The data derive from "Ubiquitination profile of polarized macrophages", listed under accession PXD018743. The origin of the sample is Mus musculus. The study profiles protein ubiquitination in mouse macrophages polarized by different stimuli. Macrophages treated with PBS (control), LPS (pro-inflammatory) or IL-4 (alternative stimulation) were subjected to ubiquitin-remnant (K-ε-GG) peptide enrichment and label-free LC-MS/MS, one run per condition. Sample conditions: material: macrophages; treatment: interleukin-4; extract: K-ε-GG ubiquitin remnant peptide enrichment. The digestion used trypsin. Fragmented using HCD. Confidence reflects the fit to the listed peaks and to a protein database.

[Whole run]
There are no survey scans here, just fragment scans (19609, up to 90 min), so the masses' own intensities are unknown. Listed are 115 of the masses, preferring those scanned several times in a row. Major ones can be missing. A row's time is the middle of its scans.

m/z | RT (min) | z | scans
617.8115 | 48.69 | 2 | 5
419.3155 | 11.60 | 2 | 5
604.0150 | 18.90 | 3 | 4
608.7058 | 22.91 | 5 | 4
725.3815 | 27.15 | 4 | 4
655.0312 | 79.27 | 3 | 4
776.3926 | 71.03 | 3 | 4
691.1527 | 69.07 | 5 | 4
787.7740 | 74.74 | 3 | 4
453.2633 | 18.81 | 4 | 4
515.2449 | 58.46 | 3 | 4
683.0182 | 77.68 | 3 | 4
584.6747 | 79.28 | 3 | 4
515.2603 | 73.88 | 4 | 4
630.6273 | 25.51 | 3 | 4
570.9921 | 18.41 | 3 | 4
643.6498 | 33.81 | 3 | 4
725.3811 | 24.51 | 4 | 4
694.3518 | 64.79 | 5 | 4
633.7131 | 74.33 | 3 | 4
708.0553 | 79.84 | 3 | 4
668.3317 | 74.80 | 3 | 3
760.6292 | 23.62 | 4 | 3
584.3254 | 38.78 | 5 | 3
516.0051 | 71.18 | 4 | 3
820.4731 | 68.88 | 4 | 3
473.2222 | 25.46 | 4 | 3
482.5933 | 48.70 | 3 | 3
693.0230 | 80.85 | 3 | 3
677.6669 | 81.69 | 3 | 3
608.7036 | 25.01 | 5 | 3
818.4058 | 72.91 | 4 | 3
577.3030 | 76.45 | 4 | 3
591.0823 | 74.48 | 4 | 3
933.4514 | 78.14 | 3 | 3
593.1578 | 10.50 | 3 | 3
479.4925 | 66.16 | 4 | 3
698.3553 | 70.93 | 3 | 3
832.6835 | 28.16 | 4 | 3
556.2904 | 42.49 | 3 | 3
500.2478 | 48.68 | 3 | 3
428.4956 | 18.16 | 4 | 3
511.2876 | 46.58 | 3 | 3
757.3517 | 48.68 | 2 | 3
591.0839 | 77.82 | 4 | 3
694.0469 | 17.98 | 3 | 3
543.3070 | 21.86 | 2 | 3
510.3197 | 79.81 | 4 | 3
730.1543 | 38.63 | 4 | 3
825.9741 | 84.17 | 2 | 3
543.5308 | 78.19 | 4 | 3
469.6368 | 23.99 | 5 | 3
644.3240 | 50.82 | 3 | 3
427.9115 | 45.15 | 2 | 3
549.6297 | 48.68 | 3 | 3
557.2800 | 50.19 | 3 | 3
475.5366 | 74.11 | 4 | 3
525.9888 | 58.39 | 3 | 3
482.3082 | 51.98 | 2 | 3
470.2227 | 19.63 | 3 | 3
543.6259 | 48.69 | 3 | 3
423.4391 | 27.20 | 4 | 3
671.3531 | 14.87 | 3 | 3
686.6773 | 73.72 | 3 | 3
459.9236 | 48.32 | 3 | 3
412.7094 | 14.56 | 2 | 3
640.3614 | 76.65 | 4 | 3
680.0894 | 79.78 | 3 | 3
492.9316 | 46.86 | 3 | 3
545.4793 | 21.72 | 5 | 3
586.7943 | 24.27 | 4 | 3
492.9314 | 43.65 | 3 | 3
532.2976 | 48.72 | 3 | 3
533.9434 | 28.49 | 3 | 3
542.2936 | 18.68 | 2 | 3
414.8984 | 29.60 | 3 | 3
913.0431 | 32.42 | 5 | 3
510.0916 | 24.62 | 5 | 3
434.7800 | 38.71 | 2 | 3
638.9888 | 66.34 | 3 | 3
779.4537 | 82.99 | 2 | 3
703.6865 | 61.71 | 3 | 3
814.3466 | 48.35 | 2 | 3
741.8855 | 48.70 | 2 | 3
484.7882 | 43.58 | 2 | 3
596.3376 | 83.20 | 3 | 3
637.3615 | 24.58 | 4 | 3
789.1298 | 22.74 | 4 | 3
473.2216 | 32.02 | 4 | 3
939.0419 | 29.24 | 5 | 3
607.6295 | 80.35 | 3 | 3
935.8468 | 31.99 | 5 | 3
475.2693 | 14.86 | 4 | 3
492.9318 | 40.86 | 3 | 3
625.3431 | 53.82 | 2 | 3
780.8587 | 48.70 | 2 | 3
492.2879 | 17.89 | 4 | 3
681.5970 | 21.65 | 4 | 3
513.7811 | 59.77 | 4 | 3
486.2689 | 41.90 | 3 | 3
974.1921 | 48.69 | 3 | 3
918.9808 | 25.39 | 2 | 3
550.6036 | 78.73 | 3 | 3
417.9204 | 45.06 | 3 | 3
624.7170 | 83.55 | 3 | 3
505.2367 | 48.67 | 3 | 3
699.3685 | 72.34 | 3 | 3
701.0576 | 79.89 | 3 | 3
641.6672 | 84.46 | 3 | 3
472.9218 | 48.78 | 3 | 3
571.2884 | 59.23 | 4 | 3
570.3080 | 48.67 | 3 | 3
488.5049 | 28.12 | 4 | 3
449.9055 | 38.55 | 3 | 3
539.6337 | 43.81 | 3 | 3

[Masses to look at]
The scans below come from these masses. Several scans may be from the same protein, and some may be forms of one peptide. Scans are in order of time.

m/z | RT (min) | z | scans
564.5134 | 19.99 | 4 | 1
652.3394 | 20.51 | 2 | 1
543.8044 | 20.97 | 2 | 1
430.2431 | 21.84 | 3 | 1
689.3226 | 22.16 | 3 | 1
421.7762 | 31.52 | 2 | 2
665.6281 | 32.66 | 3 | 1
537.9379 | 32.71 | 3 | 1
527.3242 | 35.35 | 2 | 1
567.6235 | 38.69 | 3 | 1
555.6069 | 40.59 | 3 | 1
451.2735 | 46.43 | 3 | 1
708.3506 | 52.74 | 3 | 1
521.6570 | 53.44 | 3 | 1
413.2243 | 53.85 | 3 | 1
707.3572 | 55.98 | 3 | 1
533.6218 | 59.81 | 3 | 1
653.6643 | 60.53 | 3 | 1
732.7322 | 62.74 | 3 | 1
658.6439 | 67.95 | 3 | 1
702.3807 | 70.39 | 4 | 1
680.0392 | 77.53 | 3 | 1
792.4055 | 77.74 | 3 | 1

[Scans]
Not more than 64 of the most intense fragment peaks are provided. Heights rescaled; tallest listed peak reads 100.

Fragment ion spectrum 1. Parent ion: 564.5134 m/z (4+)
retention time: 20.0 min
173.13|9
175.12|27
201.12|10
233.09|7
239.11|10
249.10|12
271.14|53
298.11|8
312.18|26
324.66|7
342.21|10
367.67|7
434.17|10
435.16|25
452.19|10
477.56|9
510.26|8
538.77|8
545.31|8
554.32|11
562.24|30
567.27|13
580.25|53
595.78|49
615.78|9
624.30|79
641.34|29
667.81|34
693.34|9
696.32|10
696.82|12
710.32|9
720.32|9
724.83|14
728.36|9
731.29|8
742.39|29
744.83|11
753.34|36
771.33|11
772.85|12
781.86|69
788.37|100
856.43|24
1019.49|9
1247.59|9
Annotated peaks: 175.12: y1 +R, 312.18: y2 +H, 554.32: y3 +K[GG], 641.34: y4 +S, 742.39: y5 +T, 856.43: y6 +N, 1019.49: y7 +Y, 510.26: y7^2, 538.77: y8^2 +G, 567.27: y9^2 +G, 595.78: y10^2 +G, 1247.59: y11 +G, 624.30: y11^2, 667.81: y12^2 +S, 696.32: y13^2 +G, 724.83: y14^2 +G, 753.34: y15^2 +G, 781.86: y16^2 +G, 452.19: b4, 580.25: b5 +Q, 693.34: b6 +L, 615.78: y11-NH3^2, 744.83: y15-NH3^2, 772.85: y16-H2O^2, 249.10: b2-NH3, 434.17: b4-H2O, 435.16: b4-NH3, 562.24: b5-H2O, 696.82: y13^2 isotope
Proposed peptides: {"QHGEQLGGGGSGGGGYNTSK[GG]HR": "confident"}

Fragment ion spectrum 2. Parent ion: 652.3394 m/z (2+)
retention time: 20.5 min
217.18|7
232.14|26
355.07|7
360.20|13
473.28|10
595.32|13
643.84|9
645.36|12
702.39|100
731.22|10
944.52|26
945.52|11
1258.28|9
Annotated peaks: 232.14: y2 +GR, 360.20: y3 +Q, 473.28: y4 +L, 645.36: y6 +TA, 702.39: y7 +G, 944.52: y8 +K[GG], 595.32: y11^2 +SSA
Proposed peptides: {"GGSSAK[GG]GTALQGR": "confident"}

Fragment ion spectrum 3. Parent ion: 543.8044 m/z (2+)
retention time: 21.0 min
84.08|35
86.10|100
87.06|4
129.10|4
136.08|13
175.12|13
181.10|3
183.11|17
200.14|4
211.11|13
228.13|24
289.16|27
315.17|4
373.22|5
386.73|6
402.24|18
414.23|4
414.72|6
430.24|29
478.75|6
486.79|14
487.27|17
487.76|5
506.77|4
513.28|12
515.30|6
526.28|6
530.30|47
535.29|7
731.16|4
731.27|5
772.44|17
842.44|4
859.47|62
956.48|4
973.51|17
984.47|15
Annotated peaks: 175.12: y1 +R, 289.16: y2 +N, 402.24: y3 +L, 530.30: y4 +Q, 772.44: y5 +K[GG], 386.73: y5^2, 859.47: y6 +S, 430.24: y6^2, 973.51: y7 +N, 228.13: b2 +LN, 315.17: b3 +S, 513.28: y4-NH3, 842.44: y6-NH3, 956.48: y7-NH3, 478.75: y7-NH3^2, 211.11: b2-NH3, 200.14: a2, 535.29: p-NH3^2, 86.10: imm(L/I), 87.06: imm(N)
Proposed peptides: {"LNSK[GG]QLNR": "confident"}

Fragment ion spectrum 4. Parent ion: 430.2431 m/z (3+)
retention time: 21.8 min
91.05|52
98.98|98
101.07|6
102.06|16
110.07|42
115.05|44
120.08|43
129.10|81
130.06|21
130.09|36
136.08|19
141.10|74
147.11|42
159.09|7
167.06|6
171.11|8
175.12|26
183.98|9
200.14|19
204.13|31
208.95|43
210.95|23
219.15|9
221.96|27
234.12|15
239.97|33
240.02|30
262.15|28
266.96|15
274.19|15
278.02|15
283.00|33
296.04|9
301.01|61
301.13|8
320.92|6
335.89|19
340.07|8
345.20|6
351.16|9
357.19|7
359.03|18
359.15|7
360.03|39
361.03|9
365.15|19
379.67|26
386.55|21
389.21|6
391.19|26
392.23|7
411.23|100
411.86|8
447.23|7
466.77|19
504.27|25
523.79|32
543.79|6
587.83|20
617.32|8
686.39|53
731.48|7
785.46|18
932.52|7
Annotated peaks: 147.11: y1 +K, 686.39: y6, 785.46: y7 +V, 932.52: y8 +F, 466.77: y8^2, 523.79: y9^2 +N, 357.19: b2 +K[GG]N, 504.27: b3 +F, 129.10: y1-H2O, 130.09: y1-NH3, 200.14: y2-H2O, 120.08: imm(F)
Proposed peptides: {"K[GG]NFVNTRPAK": "tentative"}

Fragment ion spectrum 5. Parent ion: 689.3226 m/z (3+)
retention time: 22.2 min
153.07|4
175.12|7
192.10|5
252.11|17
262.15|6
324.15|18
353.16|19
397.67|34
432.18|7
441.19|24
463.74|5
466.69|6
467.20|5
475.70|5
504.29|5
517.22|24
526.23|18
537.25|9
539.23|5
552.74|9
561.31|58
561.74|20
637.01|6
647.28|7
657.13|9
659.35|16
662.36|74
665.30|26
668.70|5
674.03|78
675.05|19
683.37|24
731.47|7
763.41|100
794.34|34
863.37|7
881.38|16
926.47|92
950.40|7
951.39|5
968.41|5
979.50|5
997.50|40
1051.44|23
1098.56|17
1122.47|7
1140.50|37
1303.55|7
Annotated peaks: 175.12: y1 +R, 262.15: y2 +S, 504.29: y3 +K[GG], 561.31: y4 +G, 662.36: y5 +T, 763.41: y6 +T, 926.47: y7 +Y, 463.74: y7^2, 997.50: y8 +A, 1098.56: y9 +T, 252.11: b2 +HN, 353.16: b3 +T, 537.25: b5 +PS, 665.30: b6 +Q, 794.34: b7 +E, 397.67: b7^2, 881.38: b8 +S, 441.19: b8^2, 968.41: b9 +S, 1140.50: b11 +TA, 1303.55: b12 +Y, 979.50: y8-H2O, 647.28: b6-H2O, 324.15: b6-H2O^2, 863.37: b8-H2O, 432.18: b8-H2O^2, 950.40: b9-H2O, 951.39: b9-NH3, 475.70: b9-H2O^2, 1051.44: b10-H2O, 526.23: b10-H2O^2, 1122.47: b11-H2O, 561.74: b11-H2O^2
Proposed peptides: {"HNTPSQESSTAYTTGK[GG]SR": "confident"}

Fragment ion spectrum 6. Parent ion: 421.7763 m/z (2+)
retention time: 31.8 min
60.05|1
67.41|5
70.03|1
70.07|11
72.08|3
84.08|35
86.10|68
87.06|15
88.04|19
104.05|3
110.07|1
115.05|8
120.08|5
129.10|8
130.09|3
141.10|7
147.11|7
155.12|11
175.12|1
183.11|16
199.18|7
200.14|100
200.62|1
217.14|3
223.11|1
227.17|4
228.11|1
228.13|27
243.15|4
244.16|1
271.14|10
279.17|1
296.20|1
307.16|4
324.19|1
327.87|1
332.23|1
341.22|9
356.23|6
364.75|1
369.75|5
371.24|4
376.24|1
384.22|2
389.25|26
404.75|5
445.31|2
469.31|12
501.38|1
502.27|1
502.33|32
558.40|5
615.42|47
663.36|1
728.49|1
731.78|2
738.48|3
Annotated peaks: nothing assigned
Proposed peptides: none found

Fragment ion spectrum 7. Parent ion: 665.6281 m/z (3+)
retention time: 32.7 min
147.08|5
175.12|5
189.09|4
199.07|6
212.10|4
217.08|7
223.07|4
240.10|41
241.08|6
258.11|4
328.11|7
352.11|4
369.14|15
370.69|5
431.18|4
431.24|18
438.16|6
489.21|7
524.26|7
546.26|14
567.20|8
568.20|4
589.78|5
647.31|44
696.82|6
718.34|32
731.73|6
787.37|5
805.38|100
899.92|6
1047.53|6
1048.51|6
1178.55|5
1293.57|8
Annotated peaks: 175.12: y1 +R, 431.24: y4 +NAA, 546.26: y5 +D, 647.31: y6 +T, 718.34: y7 +A, 805.38: y8 +S, 1047.53: y9 +K[GG], 524.26: y9^2, 1178.55: y10 +M, 589.78: y10^2, 1293.57: y11 +D, 696.82: y12^2 +V, 258.11: b2 +EQ, 787.37: y8-H2O, 240.10: b2-H2O, 241.08: b2-NH3, 369.14: b3-H2O, 189.09: internal ES-CO, 199.07: internal ES-H2O, 217.08: internal ES, 431.18: internal SEVD, 489.21: internal DMK[GG]
Proposed peptides: {"EQESEVDMK[GG]SATDNAAR": "confident"}

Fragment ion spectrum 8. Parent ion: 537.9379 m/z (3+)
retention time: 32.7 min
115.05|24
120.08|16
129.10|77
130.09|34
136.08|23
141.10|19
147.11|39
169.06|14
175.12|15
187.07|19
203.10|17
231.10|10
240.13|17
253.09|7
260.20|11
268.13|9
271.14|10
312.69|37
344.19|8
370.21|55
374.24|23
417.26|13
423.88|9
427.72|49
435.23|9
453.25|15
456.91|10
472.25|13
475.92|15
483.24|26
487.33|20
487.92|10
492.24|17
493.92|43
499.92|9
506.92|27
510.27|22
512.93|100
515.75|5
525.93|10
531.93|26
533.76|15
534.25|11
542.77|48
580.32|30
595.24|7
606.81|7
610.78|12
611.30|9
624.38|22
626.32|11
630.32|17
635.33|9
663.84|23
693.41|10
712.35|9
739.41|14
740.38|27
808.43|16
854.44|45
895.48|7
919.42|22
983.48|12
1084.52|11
Annotated peaks: 175.12: y1 +R, 417.26: y2 +K[GG], 580.32: y3 +Y, 693.41: y4 +L, 808.43: y5 +D, 895.48: y6 +S, 472.25: b4, 630.32: b6 +TG, 919.42: b9 +SSD, 483.24: y7-NH3^2, 531.93: p-H2O^3, 136.08: imm(Y)
Proposed peptides: {"RDSLTGSSDLYK[GG]R": "fairly confident"}

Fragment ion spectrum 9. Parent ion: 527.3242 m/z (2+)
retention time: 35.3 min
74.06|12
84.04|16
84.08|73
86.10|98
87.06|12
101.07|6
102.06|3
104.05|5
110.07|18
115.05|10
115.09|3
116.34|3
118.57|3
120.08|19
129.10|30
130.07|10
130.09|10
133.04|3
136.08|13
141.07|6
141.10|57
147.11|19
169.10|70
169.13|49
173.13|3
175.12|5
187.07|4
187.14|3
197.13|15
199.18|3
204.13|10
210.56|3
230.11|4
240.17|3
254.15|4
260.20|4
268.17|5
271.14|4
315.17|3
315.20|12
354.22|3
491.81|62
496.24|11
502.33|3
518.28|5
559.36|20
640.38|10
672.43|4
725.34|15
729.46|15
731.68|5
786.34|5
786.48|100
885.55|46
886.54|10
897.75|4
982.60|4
Annotated peaks: 147.11: y1 +K, 260.20: y2 +L, 502.33: y3 +K[GG], 559.36: y4 +G, 729.46: y6 +GL, 786.48: y7 +G, 885.55: y8 +V, 982.60: y9 +P, 491.81: y9^2, 169.10: b2 +AP, 268.17: b3 +V, 129.10: y1-H2O, 130.09: y1-NH3, 141.10: a2, 240.17: a3, 87.06: internal GG-CO, 115.05: internal GG, 169.13: internal PV-CO, 197.13: internal PV, 254.15: internal PVG, 84.08: imm(K-NH3), 86.10: imm(L/I)
Proposed peptides: {"APVGGLGK[GG]LK": "confident"}

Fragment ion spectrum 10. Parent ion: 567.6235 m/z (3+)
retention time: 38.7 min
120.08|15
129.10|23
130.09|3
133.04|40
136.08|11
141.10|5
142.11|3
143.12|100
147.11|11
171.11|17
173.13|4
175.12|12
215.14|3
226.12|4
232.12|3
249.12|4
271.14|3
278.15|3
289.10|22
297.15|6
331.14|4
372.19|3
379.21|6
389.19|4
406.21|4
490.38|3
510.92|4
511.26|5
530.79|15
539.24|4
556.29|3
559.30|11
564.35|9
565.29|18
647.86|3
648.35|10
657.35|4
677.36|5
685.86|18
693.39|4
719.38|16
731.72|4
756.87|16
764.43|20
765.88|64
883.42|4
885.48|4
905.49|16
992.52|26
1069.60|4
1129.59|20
Annotated peaks: 147.11: y1 +K, 278.15: y2 +M, 406.21: y3 +Q, 648.35: y4 +K[GG], 719.38: y5 +A, 905.49: y7 +SV, 992.52: y8 +S, 1129.59: y9 +H, 565.29: y9^2, 657.35: y11^2 +AI, 685.86: y12^2 +G, 765.88: y13^2 +C[Carbamidomethyl], 171.11: b2 +GL, 331.14: b3 +C[Carbamidomethyl], 883.42: b9, 129.10: y1-H2O, 130.09: y1-NH3, 389.19: y3-NH3, 556.29: y9-H2O^2, 677.36: y12-NH3^2, 756.87: y13-H2O^2, 143.12: a2, 289.10: internal C[Carbamidomethyl]GA, 379.21: internal GAIH, 133.04: imm(C(cam))
Proposed peptides: {"GLC[Carbamidomethyl]GAIHSSVAK[GG]QMK": "confident"}

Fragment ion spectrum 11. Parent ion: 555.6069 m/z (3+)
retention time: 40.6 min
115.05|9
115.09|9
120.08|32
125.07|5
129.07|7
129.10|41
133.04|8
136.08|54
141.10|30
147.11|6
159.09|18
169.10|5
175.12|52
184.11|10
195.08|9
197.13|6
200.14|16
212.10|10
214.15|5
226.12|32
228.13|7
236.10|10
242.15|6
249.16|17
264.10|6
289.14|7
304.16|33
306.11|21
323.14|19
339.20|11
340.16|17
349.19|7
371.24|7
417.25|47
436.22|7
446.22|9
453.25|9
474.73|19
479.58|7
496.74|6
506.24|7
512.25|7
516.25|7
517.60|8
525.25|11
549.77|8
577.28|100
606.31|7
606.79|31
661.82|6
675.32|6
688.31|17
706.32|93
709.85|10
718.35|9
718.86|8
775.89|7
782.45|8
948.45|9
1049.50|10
Annotated peaks: 175.12: y1 +R, 304.16: y2 +E, 417.25: y3 +L, 577.28: y4 +C[Carbamidomethyl], 289.14: y4^2, 706.32: y5 +E, 948.45: y6 +K[GG], 474.73: y6^2, 1049.50: y7 +T, 525.25: y7^2, 606.79: y8^2 +Y, 775.89: y11^2 +PQL, 212.10: b2 +NP, 340.16: b3 +Q, 453.25: b4 +L, 688.31: y5-H2O, 516.25: y7-H2O^2, 718.35: y10-H2O^2, 195.08: b2-NH3, 323.14: b3-NH3, 436.22: b4-NH3, 184.11: a2, 214.15: internal QL-CO, 226.12: internal PQ, 242.15: internal QL, 339.20: internal PQL, 133.04: imm(C(cam)), 136.08: imm(Y)
Proposed peptides: {"NPQLYTK[GG]EC[Carbamidomethyl]LER": "confident"}

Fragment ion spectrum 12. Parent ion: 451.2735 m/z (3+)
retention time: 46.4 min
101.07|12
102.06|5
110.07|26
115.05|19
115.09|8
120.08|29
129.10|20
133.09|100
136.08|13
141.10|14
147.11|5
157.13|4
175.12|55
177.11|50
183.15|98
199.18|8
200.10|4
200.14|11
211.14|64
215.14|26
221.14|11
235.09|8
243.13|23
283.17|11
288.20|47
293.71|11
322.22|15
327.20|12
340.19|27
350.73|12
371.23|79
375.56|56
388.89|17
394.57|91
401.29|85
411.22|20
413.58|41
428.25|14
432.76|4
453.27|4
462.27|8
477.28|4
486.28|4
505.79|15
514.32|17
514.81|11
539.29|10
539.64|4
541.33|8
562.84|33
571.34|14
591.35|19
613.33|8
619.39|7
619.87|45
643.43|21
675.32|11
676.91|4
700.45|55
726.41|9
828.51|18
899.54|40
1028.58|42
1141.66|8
Annotated peaks: 175.12: y1 +R, 288.20: y2 +I, 401.29: y3 +L, 643.43: y4 +K[GG], 322.22: y4^2, 700.45: y5 +G, 350.73: y5^2, 828.51: y6 +Q, 899.54: y7 +A, 1028.58: y8 +E, 1141.66: y9 +L, 571.34: y9^2, 619.87: y10^2 +P, 413.58: y10^3, 211.14: b2 +LP, 453.27: b4 +LE, 505.79: y8-H2O^2, 183.15: a2, 200.10: internal AQ, 215.14: internal LE-CO, 243.13: internal LE, 340.19: internal PLE, 411.22: internal PLEA, 539.29: internal PLEAQ, 101.07: imm(Q), 102.06: imm(E)
Proposed peptides: {"LPLEAQGK[GG]LIR": "confident"}

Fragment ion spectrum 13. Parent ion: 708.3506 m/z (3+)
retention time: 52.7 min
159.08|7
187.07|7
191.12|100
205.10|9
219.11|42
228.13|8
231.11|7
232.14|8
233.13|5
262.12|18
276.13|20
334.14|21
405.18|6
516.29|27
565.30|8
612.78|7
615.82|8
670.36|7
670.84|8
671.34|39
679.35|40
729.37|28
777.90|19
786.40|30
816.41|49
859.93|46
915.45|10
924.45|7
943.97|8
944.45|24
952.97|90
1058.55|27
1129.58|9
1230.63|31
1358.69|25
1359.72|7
Annotated peaks: 232.14: y2 +GR, 516.29: y5 +GNL, 679.35: y6 +Y, 816.41: y7 +H, 1058.55: y8 +K[GG], 1129.58: y9 +A, 565.30: y9^2, 1230.63: y10 +T, 615.82: y10^2, 1358.69: y11 +Q, 729.37: y12^2 +V, 786.40: y13^2 +N, 859.93: y14^2 +F, 924.45: y15^2 +E, 952.97: y16^2 +G, 219.11: b2 +AF, 276.13: b3 +G, 405.18: b4 +E, 670.84: y11-H2O^2, 671.34: y11-NH3^2, 777.90: y13-NH3^2, 915.45: y15-H2O^2, 943.97: y16-H2O^2, 944.45: y16-NH3^2, 191.12: a2, 159.08: internal GE-CO, 187.07: internal GE, 205.10: internal FG, 228.13: internal VQ, 262.12: internal FN, 334.14: internal FGE
Proposed peptides: {"AFGEFNVQTAK[GG]HYGNLGR": "confident"}

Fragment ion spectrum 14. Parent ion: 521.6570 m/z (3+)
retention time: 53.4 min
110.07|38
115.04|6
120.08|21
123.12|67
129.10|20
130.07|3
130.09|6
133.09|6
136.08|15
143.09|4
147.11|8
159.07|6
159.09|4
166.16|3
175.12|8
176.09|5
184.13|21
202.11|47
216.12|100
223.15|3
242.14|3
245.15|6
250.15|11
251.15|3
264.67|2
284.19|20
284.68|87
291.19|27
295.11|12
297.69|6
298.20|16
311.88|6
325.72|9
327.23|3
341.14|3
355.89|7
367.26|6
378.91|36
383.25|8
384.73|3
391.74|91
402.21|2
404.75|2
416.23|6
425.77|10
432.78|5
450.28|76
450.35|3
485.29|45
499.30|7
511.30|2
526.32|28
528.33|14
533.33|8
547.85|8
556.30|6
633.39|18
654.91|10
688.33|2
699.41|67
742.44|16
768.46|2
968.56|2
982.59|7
Annotated peaks: nothing assigned
Proposed peptides: none found

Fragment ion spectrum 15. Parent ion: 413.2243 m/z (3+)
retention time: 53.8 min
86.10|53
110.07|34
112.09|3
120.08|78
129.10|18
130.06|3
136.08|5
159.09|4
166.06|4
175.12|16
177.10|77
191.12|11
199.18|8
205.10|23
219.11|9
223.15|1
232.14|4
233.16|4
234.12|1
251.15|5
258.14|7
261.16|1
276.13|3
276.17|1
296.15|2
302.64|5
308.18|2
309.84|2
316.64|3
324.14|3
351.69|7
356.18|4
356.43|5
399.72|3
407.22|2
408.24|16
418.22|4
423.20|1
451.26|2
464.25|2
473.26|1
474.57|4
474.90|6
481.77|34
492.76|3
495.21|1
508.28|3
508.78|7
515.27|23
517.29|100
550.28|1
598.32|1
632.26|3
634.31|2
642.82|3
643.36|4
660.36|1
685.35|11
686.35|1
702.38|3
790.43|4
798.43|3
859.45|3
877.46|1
Annotated peaks: 175.12: y1 +R, 308.18: y4^2 +FHR, 702.38: y5 +S, 351.69: y5^2, 408.24: y6^2 +I, 481.77: y7^2 +F, 517.29: y8^2 +A, 205.10: b2 +GF, 276.13: b3 +A, 423.20: b4 +F, 451.26: y3-NH3, 598.32: y4-NH3, 685.35: y5-NH3, 798.43: y6-NH3, 399.72: y6-NH3^2, 473.26: y7-NH3^2, 508.28: y8-H2O^2, 508.78: y8-NH3^2, 177.10: a2, 407.22: p-H2O^3, 191.12: internal FA-CO, 219.11: internal FA, 233.16: internal FI-CO, 261.16: internal FI, 86.10: imm(L/I), 110.07: imm(H), 112.09: imm(R-NH3), 120.08: imm(F)
Proposed peptides: {"GFAFISFHRR": "confident"}

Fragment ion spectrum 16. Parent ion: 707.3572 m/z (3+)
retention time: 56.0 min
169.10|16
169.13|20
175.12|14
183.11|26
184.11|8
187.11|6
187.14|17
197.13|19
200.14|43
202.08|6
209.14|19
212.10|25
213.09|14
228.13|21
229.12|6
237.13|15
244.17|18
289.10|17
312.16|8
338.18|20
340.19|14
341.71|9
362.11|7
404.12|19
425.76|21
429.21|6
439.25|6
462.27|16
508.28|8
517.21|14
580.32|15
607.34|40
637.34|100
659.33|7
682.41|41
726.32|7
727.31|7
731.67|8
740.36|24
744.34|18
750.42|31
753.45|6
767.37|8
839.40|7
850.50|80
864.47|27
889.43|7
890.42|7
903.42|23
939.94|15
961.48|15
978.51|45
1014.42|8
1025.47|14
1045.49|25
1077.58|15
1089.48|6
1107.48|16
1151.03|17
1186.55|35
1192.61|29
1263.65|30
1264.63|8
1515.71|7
Annotated peaks: 175.12: y1 +R, 338.18: y2 +Y, 580.32: y3 +K[GG], 637.34: y4 +G, 750.42: y5 +L, 864.47: y6 +N, 978.51: y7 +N, 1077.58: y8 +V, 1192.61: y9 +D, 1263.65: y10 +A, 890.42: y14^2, 228.13: b2 +QV, 744.34: b6, 961.48: y7-NH3, 726.32: b6-H2O, 727.31: b6-NH3, 839.40: b7-H2O, 1025.47: b9-H2O, 200.14: a2, 404.12: internal DC[Carbamidomethyl]Q, 517.21: internal IDC[Carbamidomethyl]Q
Proposed peptides: {"QVIDC[Carbamidomethyl]QLADVNNLGK[GG]YR": "confident"}

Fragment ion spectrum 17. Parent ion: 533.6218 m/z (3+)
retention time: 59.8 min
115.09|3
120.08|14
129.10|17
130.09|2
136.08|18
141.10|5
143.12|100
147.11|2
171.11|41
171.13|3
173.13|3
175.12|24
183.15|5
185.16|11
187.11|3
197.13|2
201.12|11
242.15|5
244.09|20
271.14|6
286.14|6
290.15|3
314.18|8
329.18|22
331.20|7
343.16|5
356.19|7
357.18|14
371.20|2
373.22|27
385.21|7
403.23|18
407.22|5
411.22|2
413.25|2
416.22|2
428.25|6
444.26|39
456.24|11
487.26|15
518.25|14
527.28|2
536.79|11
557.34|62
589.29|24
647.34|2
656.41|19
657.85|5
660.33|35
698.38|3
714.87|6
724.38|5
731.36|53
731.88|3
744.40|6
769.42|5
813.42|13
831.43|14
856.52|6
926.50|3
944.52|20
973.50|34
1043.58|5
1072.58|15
Annotated peaks: 175.12: y1 +R, 290.15: y2 +D, 403.23: y3 +L, 518.25: y4 +D, 589.29: y5 +A, 660.33: y6 +A, 731.36: y7 +A, 973.50: y8 +K[GG], 487.26: y8^2, 1072.58: y9 +V, 536.79: y9^2, 714.87: y13^2, 171.11: b2 +AV, 242.15: b3 +A, 527.28: b6 +GDI, 385.21: y3-H2O, 143.12: a2, 244.09: internal AGD, 286.14: internal GDI, 314.18: internal K[GG]A, 343.16: internal VAGD, 357.18: internal AGDI, 413.25: internal VK[GG]A
Proposed peptides: {"AVAGDIVK[GG]AAADLDR": "confident"}

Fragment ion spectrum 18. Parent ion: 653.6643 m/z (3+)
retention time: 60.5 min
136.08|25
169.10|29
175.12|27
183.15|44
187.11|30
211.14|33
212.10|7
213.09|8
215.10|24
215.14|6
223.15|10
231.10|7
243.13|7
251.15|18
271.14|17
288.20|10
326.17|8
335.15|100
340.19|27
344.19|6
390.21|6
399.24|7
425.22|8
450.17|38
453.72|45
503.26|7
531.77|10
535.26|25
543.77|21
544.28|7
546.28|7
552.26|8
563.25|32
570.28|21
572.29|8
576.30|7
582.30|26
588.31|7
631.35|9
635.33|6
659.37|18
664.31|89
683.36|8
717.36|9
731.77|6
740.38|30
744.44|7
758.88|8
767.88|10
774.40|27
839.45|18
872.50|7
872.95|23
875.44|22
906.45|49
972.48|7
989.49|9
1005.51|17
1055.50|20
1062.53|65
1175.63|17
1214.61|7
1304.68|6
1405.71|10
Annotated peaks: 175.12: y1 +R, 335.15: y2 +C[Carbamidomethyl], 450.17: y3 +D, 563.25: y4 +L, 664.31: y5 +T, 906.45: y6 +K[GG], 453.72: y6^2, 1005.51: y7 +V, 503.26: y7^2, 1062.53: y8 +G, 531.77: y8^2, 1175.63: y9 +L, 588.31: y9^2, 1405.71: y11 +TE, 767.88: y12^2 +E, 872.95: y14^2 +PL, 582.30: y14^3, 215.10: b2 +VD, 758.88: y12-H2O^2, 187.11: a2, 183.15: internal PL-CO, 211.14: internal PL, 213.09: internal DP, 215.14: internal TL, 231.10: internal ET, 243.13: internal LE, 340.19: internal PLE, 399.24: internal GVK[GG], 570.28: internal PLETE, 683.36: internal PLETEL
Proposed peptides: {"VDPLETELGVK[GG]TLDC[Carbamidomethyl]R": "confident"}

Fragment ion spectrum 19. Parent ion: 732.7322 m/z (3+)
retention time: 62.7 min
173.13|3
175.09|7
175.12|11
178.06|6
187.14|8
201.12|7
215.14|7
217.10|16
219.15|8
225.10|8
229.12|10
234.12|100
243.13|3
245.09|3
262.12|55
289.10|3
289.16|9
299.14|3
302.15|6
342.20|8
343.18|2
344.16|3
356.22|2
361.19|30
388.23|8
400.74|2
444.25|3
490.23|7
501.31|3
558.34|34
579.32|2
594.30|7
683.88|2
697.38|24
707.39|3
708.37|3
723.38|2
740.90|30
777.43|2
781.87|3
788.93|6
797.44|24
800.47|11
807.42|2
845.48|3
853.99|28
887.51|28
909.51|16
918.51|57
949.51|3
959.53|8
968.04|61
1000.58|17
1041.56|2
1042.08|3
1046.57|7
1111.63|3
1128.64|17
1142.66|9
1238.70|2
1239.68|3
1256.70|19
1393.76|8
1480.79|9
Annotated peaks: 175.12: y1 +R, 289.16: y2 +N, 388.23: y3 +V, 501.31: y4 +L, 558.34: y5 +G, 800.47: y6 +K[GG], 400.74: y6^2, 887.51: y7 +S, 444.25: y7^2, 1000.58: y8 +L, 1128.64: y9 +Q, 1256.70: y10 +Q, 1393.76: y11 +H, 697.38: y11^2, 1480.79: y12 +S, 740.90: y12^2, 797.44: y13^2 +I, 853.99: y14^2 +L, 918.51: y15^2 +E, 968.04: y16^2 +V, 262.12: b2 +NF, 361.19: b3 +V, 490.23: b4 +E, 1111.63: y9-NH3, 1238.70: y10-H2O, 1239.68: y10-NH3, 788.93: y13-NH3^2, 845.48: y14-NH3^2, 909.51: y15-H2O^2, 959.53: y16-NH3^2, 245.09: b2-NH3, 343.18: b3-H2O, 344.16: b3-NH3, 234.12: a2, 173.13: internal IS-CO, 201.12: internal IS, 215.14: internal EL-CO, 225.10: internal SH, 229.12: internal VE, 243.13: internal EL, 342.20: internal VEL, 356.22: internal ELI
Proposed peptides: {"NFVELISHQQLSK[GG]GLVNR": "confident"}

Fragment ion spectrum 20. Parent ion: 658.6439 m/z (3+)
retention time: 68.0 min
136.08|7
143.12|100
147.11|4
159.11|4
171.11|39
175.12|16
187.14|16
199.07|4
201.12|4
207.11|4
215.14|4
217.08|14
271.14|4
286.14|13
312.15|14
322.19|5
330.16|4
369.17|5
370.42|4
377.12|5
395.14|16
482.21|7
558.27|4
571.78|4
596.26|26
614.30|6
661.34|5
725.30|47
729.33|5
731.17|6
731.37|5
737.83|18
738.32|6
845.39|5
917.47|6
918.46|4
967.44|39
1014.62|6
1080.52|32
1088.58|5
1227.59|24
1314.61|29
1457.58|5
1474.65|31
Annotated peaks: 175.12: y1 +R, 322.19: y2 +F, 482.21: y3 +C[Carbamidomethyl], 596.26: y4 +N, 725.30: y5 +E, 967.44: y6 +K[GG], 1080.52: y7 +L, 1227.59: y8 +F, 614.30: y8^2, 1314.61: y9 +S, 1474.65: y10 +C[Carbamidomethyl], 737.83: y10^2, 171.11: b2 +AV, 286.14: b3 +D, 369.17: b4-H2O, 729.33: b7-H2O, 143.12: a2, 187.14: internal TI-CO, 199.07: internal DT-H2O, 215.14: internal TI, 217.08: internal DT, 312.15: internal DTI-H2O, 330.16: internal DTI, 395.14: internal C[Carbamidomethyl]SF
Proposed peptides: {"AVDTIC[Carbamidomethyl]SFLK[GG]ENC[Carbamidomethyl]FR": "confident"}

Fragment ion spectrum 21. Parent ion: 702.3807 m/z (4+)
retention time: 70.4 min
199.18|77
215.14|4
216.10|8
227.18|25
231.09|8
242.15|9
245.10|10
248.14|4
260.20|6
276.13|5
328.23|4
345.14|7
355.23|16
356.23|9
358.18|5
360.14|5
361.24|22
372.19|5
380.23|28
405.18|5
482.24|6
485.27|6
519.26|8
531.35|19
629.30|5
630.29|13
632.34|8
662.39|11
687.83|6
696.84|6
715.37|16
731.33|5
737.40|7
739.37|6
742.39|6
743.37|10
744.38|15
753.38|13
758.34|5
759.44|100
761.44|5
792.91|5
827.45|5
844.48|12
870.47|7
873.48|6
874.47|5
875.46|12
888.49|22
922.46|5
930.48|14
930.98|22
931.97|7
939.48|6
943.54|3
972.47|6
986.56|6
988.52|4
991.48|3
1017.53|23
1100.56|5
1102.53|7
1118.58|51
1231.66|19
Annotated peaks: nothing assigned
Proposed peptides: not identified

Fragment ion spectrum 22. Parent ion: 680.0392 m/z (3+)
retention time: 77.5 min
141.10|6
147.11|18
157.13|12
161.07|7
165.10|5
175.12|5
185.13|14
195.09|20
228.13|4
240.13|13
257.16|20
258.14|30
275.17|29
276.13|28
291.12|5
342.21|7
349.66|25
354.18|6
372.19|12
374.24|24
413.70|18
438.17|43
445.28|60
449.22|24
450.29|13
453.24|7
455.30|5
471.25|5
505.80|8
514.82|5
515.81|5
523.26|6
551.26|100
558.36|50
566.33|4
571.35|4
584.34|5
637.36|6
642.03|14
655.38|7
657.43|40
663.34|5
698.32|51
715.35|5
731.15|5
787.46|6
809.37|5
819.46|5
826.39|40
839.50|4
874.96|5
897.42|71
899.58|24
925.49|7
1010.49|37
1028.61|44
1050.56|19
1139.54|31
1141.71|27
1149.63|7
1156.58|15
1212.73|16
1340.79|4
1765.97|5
Annotated peaks: 147.11: y1 +K, 275.17: y2 +Q, 374.24: y3 +V, 445.28: y4 +A, 558.36: y5 +I, 657.43: y6 +V, 899.58: y7 +K[GG], 450.29: y7^2, 1028.61: y8 +E, 571.35: y9^2 +L, 1212.73: y10 +A, 1340.79: y11 +Q, 195.09: b2 +HG, 438.17: b4 +NE, 551.26: b5 +I, 276.13: b5^2, 698.32: b6 +F, 349.66: b6^2, 826.39: b7 +Q, 413.70: b7^2, 897.42: b8 +A, 449.22: b8^2, 1139.54: b10 +LE, 257.16: y2-H2O, 258.14: y2-NH3, 505.80: y8-H2O^2, 291.12: b3-H2O, 809.37: b7-NH3, 523.26: a5, 157.13: internal AL-CO, 185.13: internal AL, 228.13: internal VQ, 342.21: internal K[GG]V, 354.18: internal EK[GG]-H2O, 372.19: internal EK[GG], 453.24: internal EK[GG]V-H2O, 455.30: internal K[GG]VI, 471.25: internal EK[GG]V, 584.34: internal LEK[GG]V
Proposed peptides: {"HGNEIFQALEK[GG]VIAVQK": "confident"}

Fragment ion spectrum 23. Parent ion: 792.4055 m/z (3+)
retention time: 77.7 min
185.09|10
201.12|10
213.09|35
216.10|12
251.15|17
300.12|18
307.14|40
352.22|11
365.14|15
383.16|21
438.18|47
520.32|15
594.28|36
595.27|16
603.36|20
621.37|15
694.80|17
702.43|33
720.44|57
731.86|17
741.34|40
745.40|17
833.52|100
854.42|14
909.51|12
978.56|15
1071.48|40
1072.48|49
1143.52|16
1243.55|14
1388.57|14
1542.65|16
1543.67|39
Annotated peaks: 307.14: y2 +C[Carbamidomethyl]K, 438.18: y3 +M, 594.28: y5 +GV, 741.34: y6 +F, 1071.48: y9 +GC[Carbamidomethyl]I, 251.15: b2 +HL, 520.32: b5 +VGL, 621.37: b6 +T, 720.44: b7 +V, 833.52: b8 +I, 603.36: b6-H2O, 702.43: b7-H2O, 185.09: internal PD-CO, 201.12: internal TV, 213.09: internal PD, 300.12: internal PDS, 1072.48: y9 isotope
Proposed peptides: {"HLVGLTVIPDSTAGC[Carbamidomethyl]IFGVMC[Carbamidomethyl]K": "confident"}

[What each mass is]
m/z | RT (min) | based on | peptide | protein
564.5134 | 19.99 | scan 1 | QHGEQLGGGGSGGGGYNTSK[GG]HR | Pum1
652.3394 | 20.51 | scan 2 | GGSSAK[GG]GTALQGR | Oas3
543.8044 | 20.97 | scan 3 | LNSK[GG]QLNR | Tex10
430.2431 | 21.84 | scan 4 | K[GG]NFVNTRPAK (uncertain) | Oas3, if the peptide is right
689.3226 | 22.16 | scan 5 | HNTPSQESSTAYTTGK[GG]SR | Radx
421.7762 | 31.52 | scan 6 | unknown | -
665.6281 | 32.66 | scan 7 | EQESEVDMK[GG]SATDNAAR | Ndufs8
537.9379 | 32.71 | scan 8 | RDSLTGSSDLYK[GG]R | Pum1
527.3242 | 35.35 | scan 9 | APVGGLGK[GG]LK | Ube3a
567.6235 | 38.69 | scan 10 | GLC[Carbamidomethyl]GAIHSSVAK[GG]QMK | Atp5f1c
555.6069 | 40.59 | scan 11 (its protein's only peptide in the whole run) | NPQLYTK[GG]EC[Carbamidomethyl]LER | Med10 (rests on one peptide)
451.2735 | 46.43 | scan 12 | LPLEAQGK[GG]LIR | Ube3a
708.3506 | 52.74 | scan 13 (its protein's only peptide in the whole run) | AFGEFNVQTAK[GG]HYGNLGR | Appbp2 (rests on one peptide)
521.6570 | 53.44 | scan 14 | unknown | -
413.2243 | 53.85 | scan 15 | GFAFISFHRR | Eif3g
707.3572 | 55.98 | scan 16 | QVIDC[Carbamidomethyl]QLADVNNLGK[GG]YR | Lap3
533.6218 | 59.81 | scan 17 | AVAGDIVK[GG]AAADLDR | Radx
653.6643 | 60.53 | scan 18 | VDPLETELGVK[GG]TLDC[Carbamidomethyl]R | Ube3a
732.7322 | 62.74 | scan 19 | NFVELISHQQLSK[GG]GLVNR | Tex10
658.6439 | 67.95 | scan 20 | AVDTIC[Carbamidomethyl]SFLK[GG]ENC[Carbamidomethyl]FR | Oas3
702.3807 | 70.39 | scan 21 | unknown | -
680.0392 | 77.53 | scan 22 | HGNEIFQALEK[GG]VIAVQK | Dok2
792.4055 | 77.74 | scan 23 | HLVGLTVIPDSTAGC[Carbamidomethyl]IFGVMC[Carbamidomethyl]K | Tex10

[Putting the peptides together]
- Scans 1 and 8: 2 peptides of Pumilio homolog 1 (Pum1, Q80U78). These scans cover residues 88-109 and 708-720 of its 1189 residues.
- Scans 2 and 20: 2 peptides of 2'-5'-oligoadenylate synthase 3 (Oas3, Q8VI93). These scans cover residues 827-841 and 853-865 of its 1138 residues. Scan 4 may belong here too.
- Scans 3, 19 and 23: 3 peptides of Testis-expressed protein 10 (Tex10, Q3URQ0). These scans cover residues 185-202, 473-480 and 759-780 of its 928 residues.
- Scans 5 and 17: 2 peptides of RPA-related protein RADX (Radx, Q8C779). These scans cover residues 654-671 and 808-822 of its 850 residues.
- Scans 9, 12 and 18: 3 peptides of Ubiquitin-protein ligase E3A (Ube3a, O08759). These scans cover residues 311-321, 420-435 and 810-819 of its 870 residues.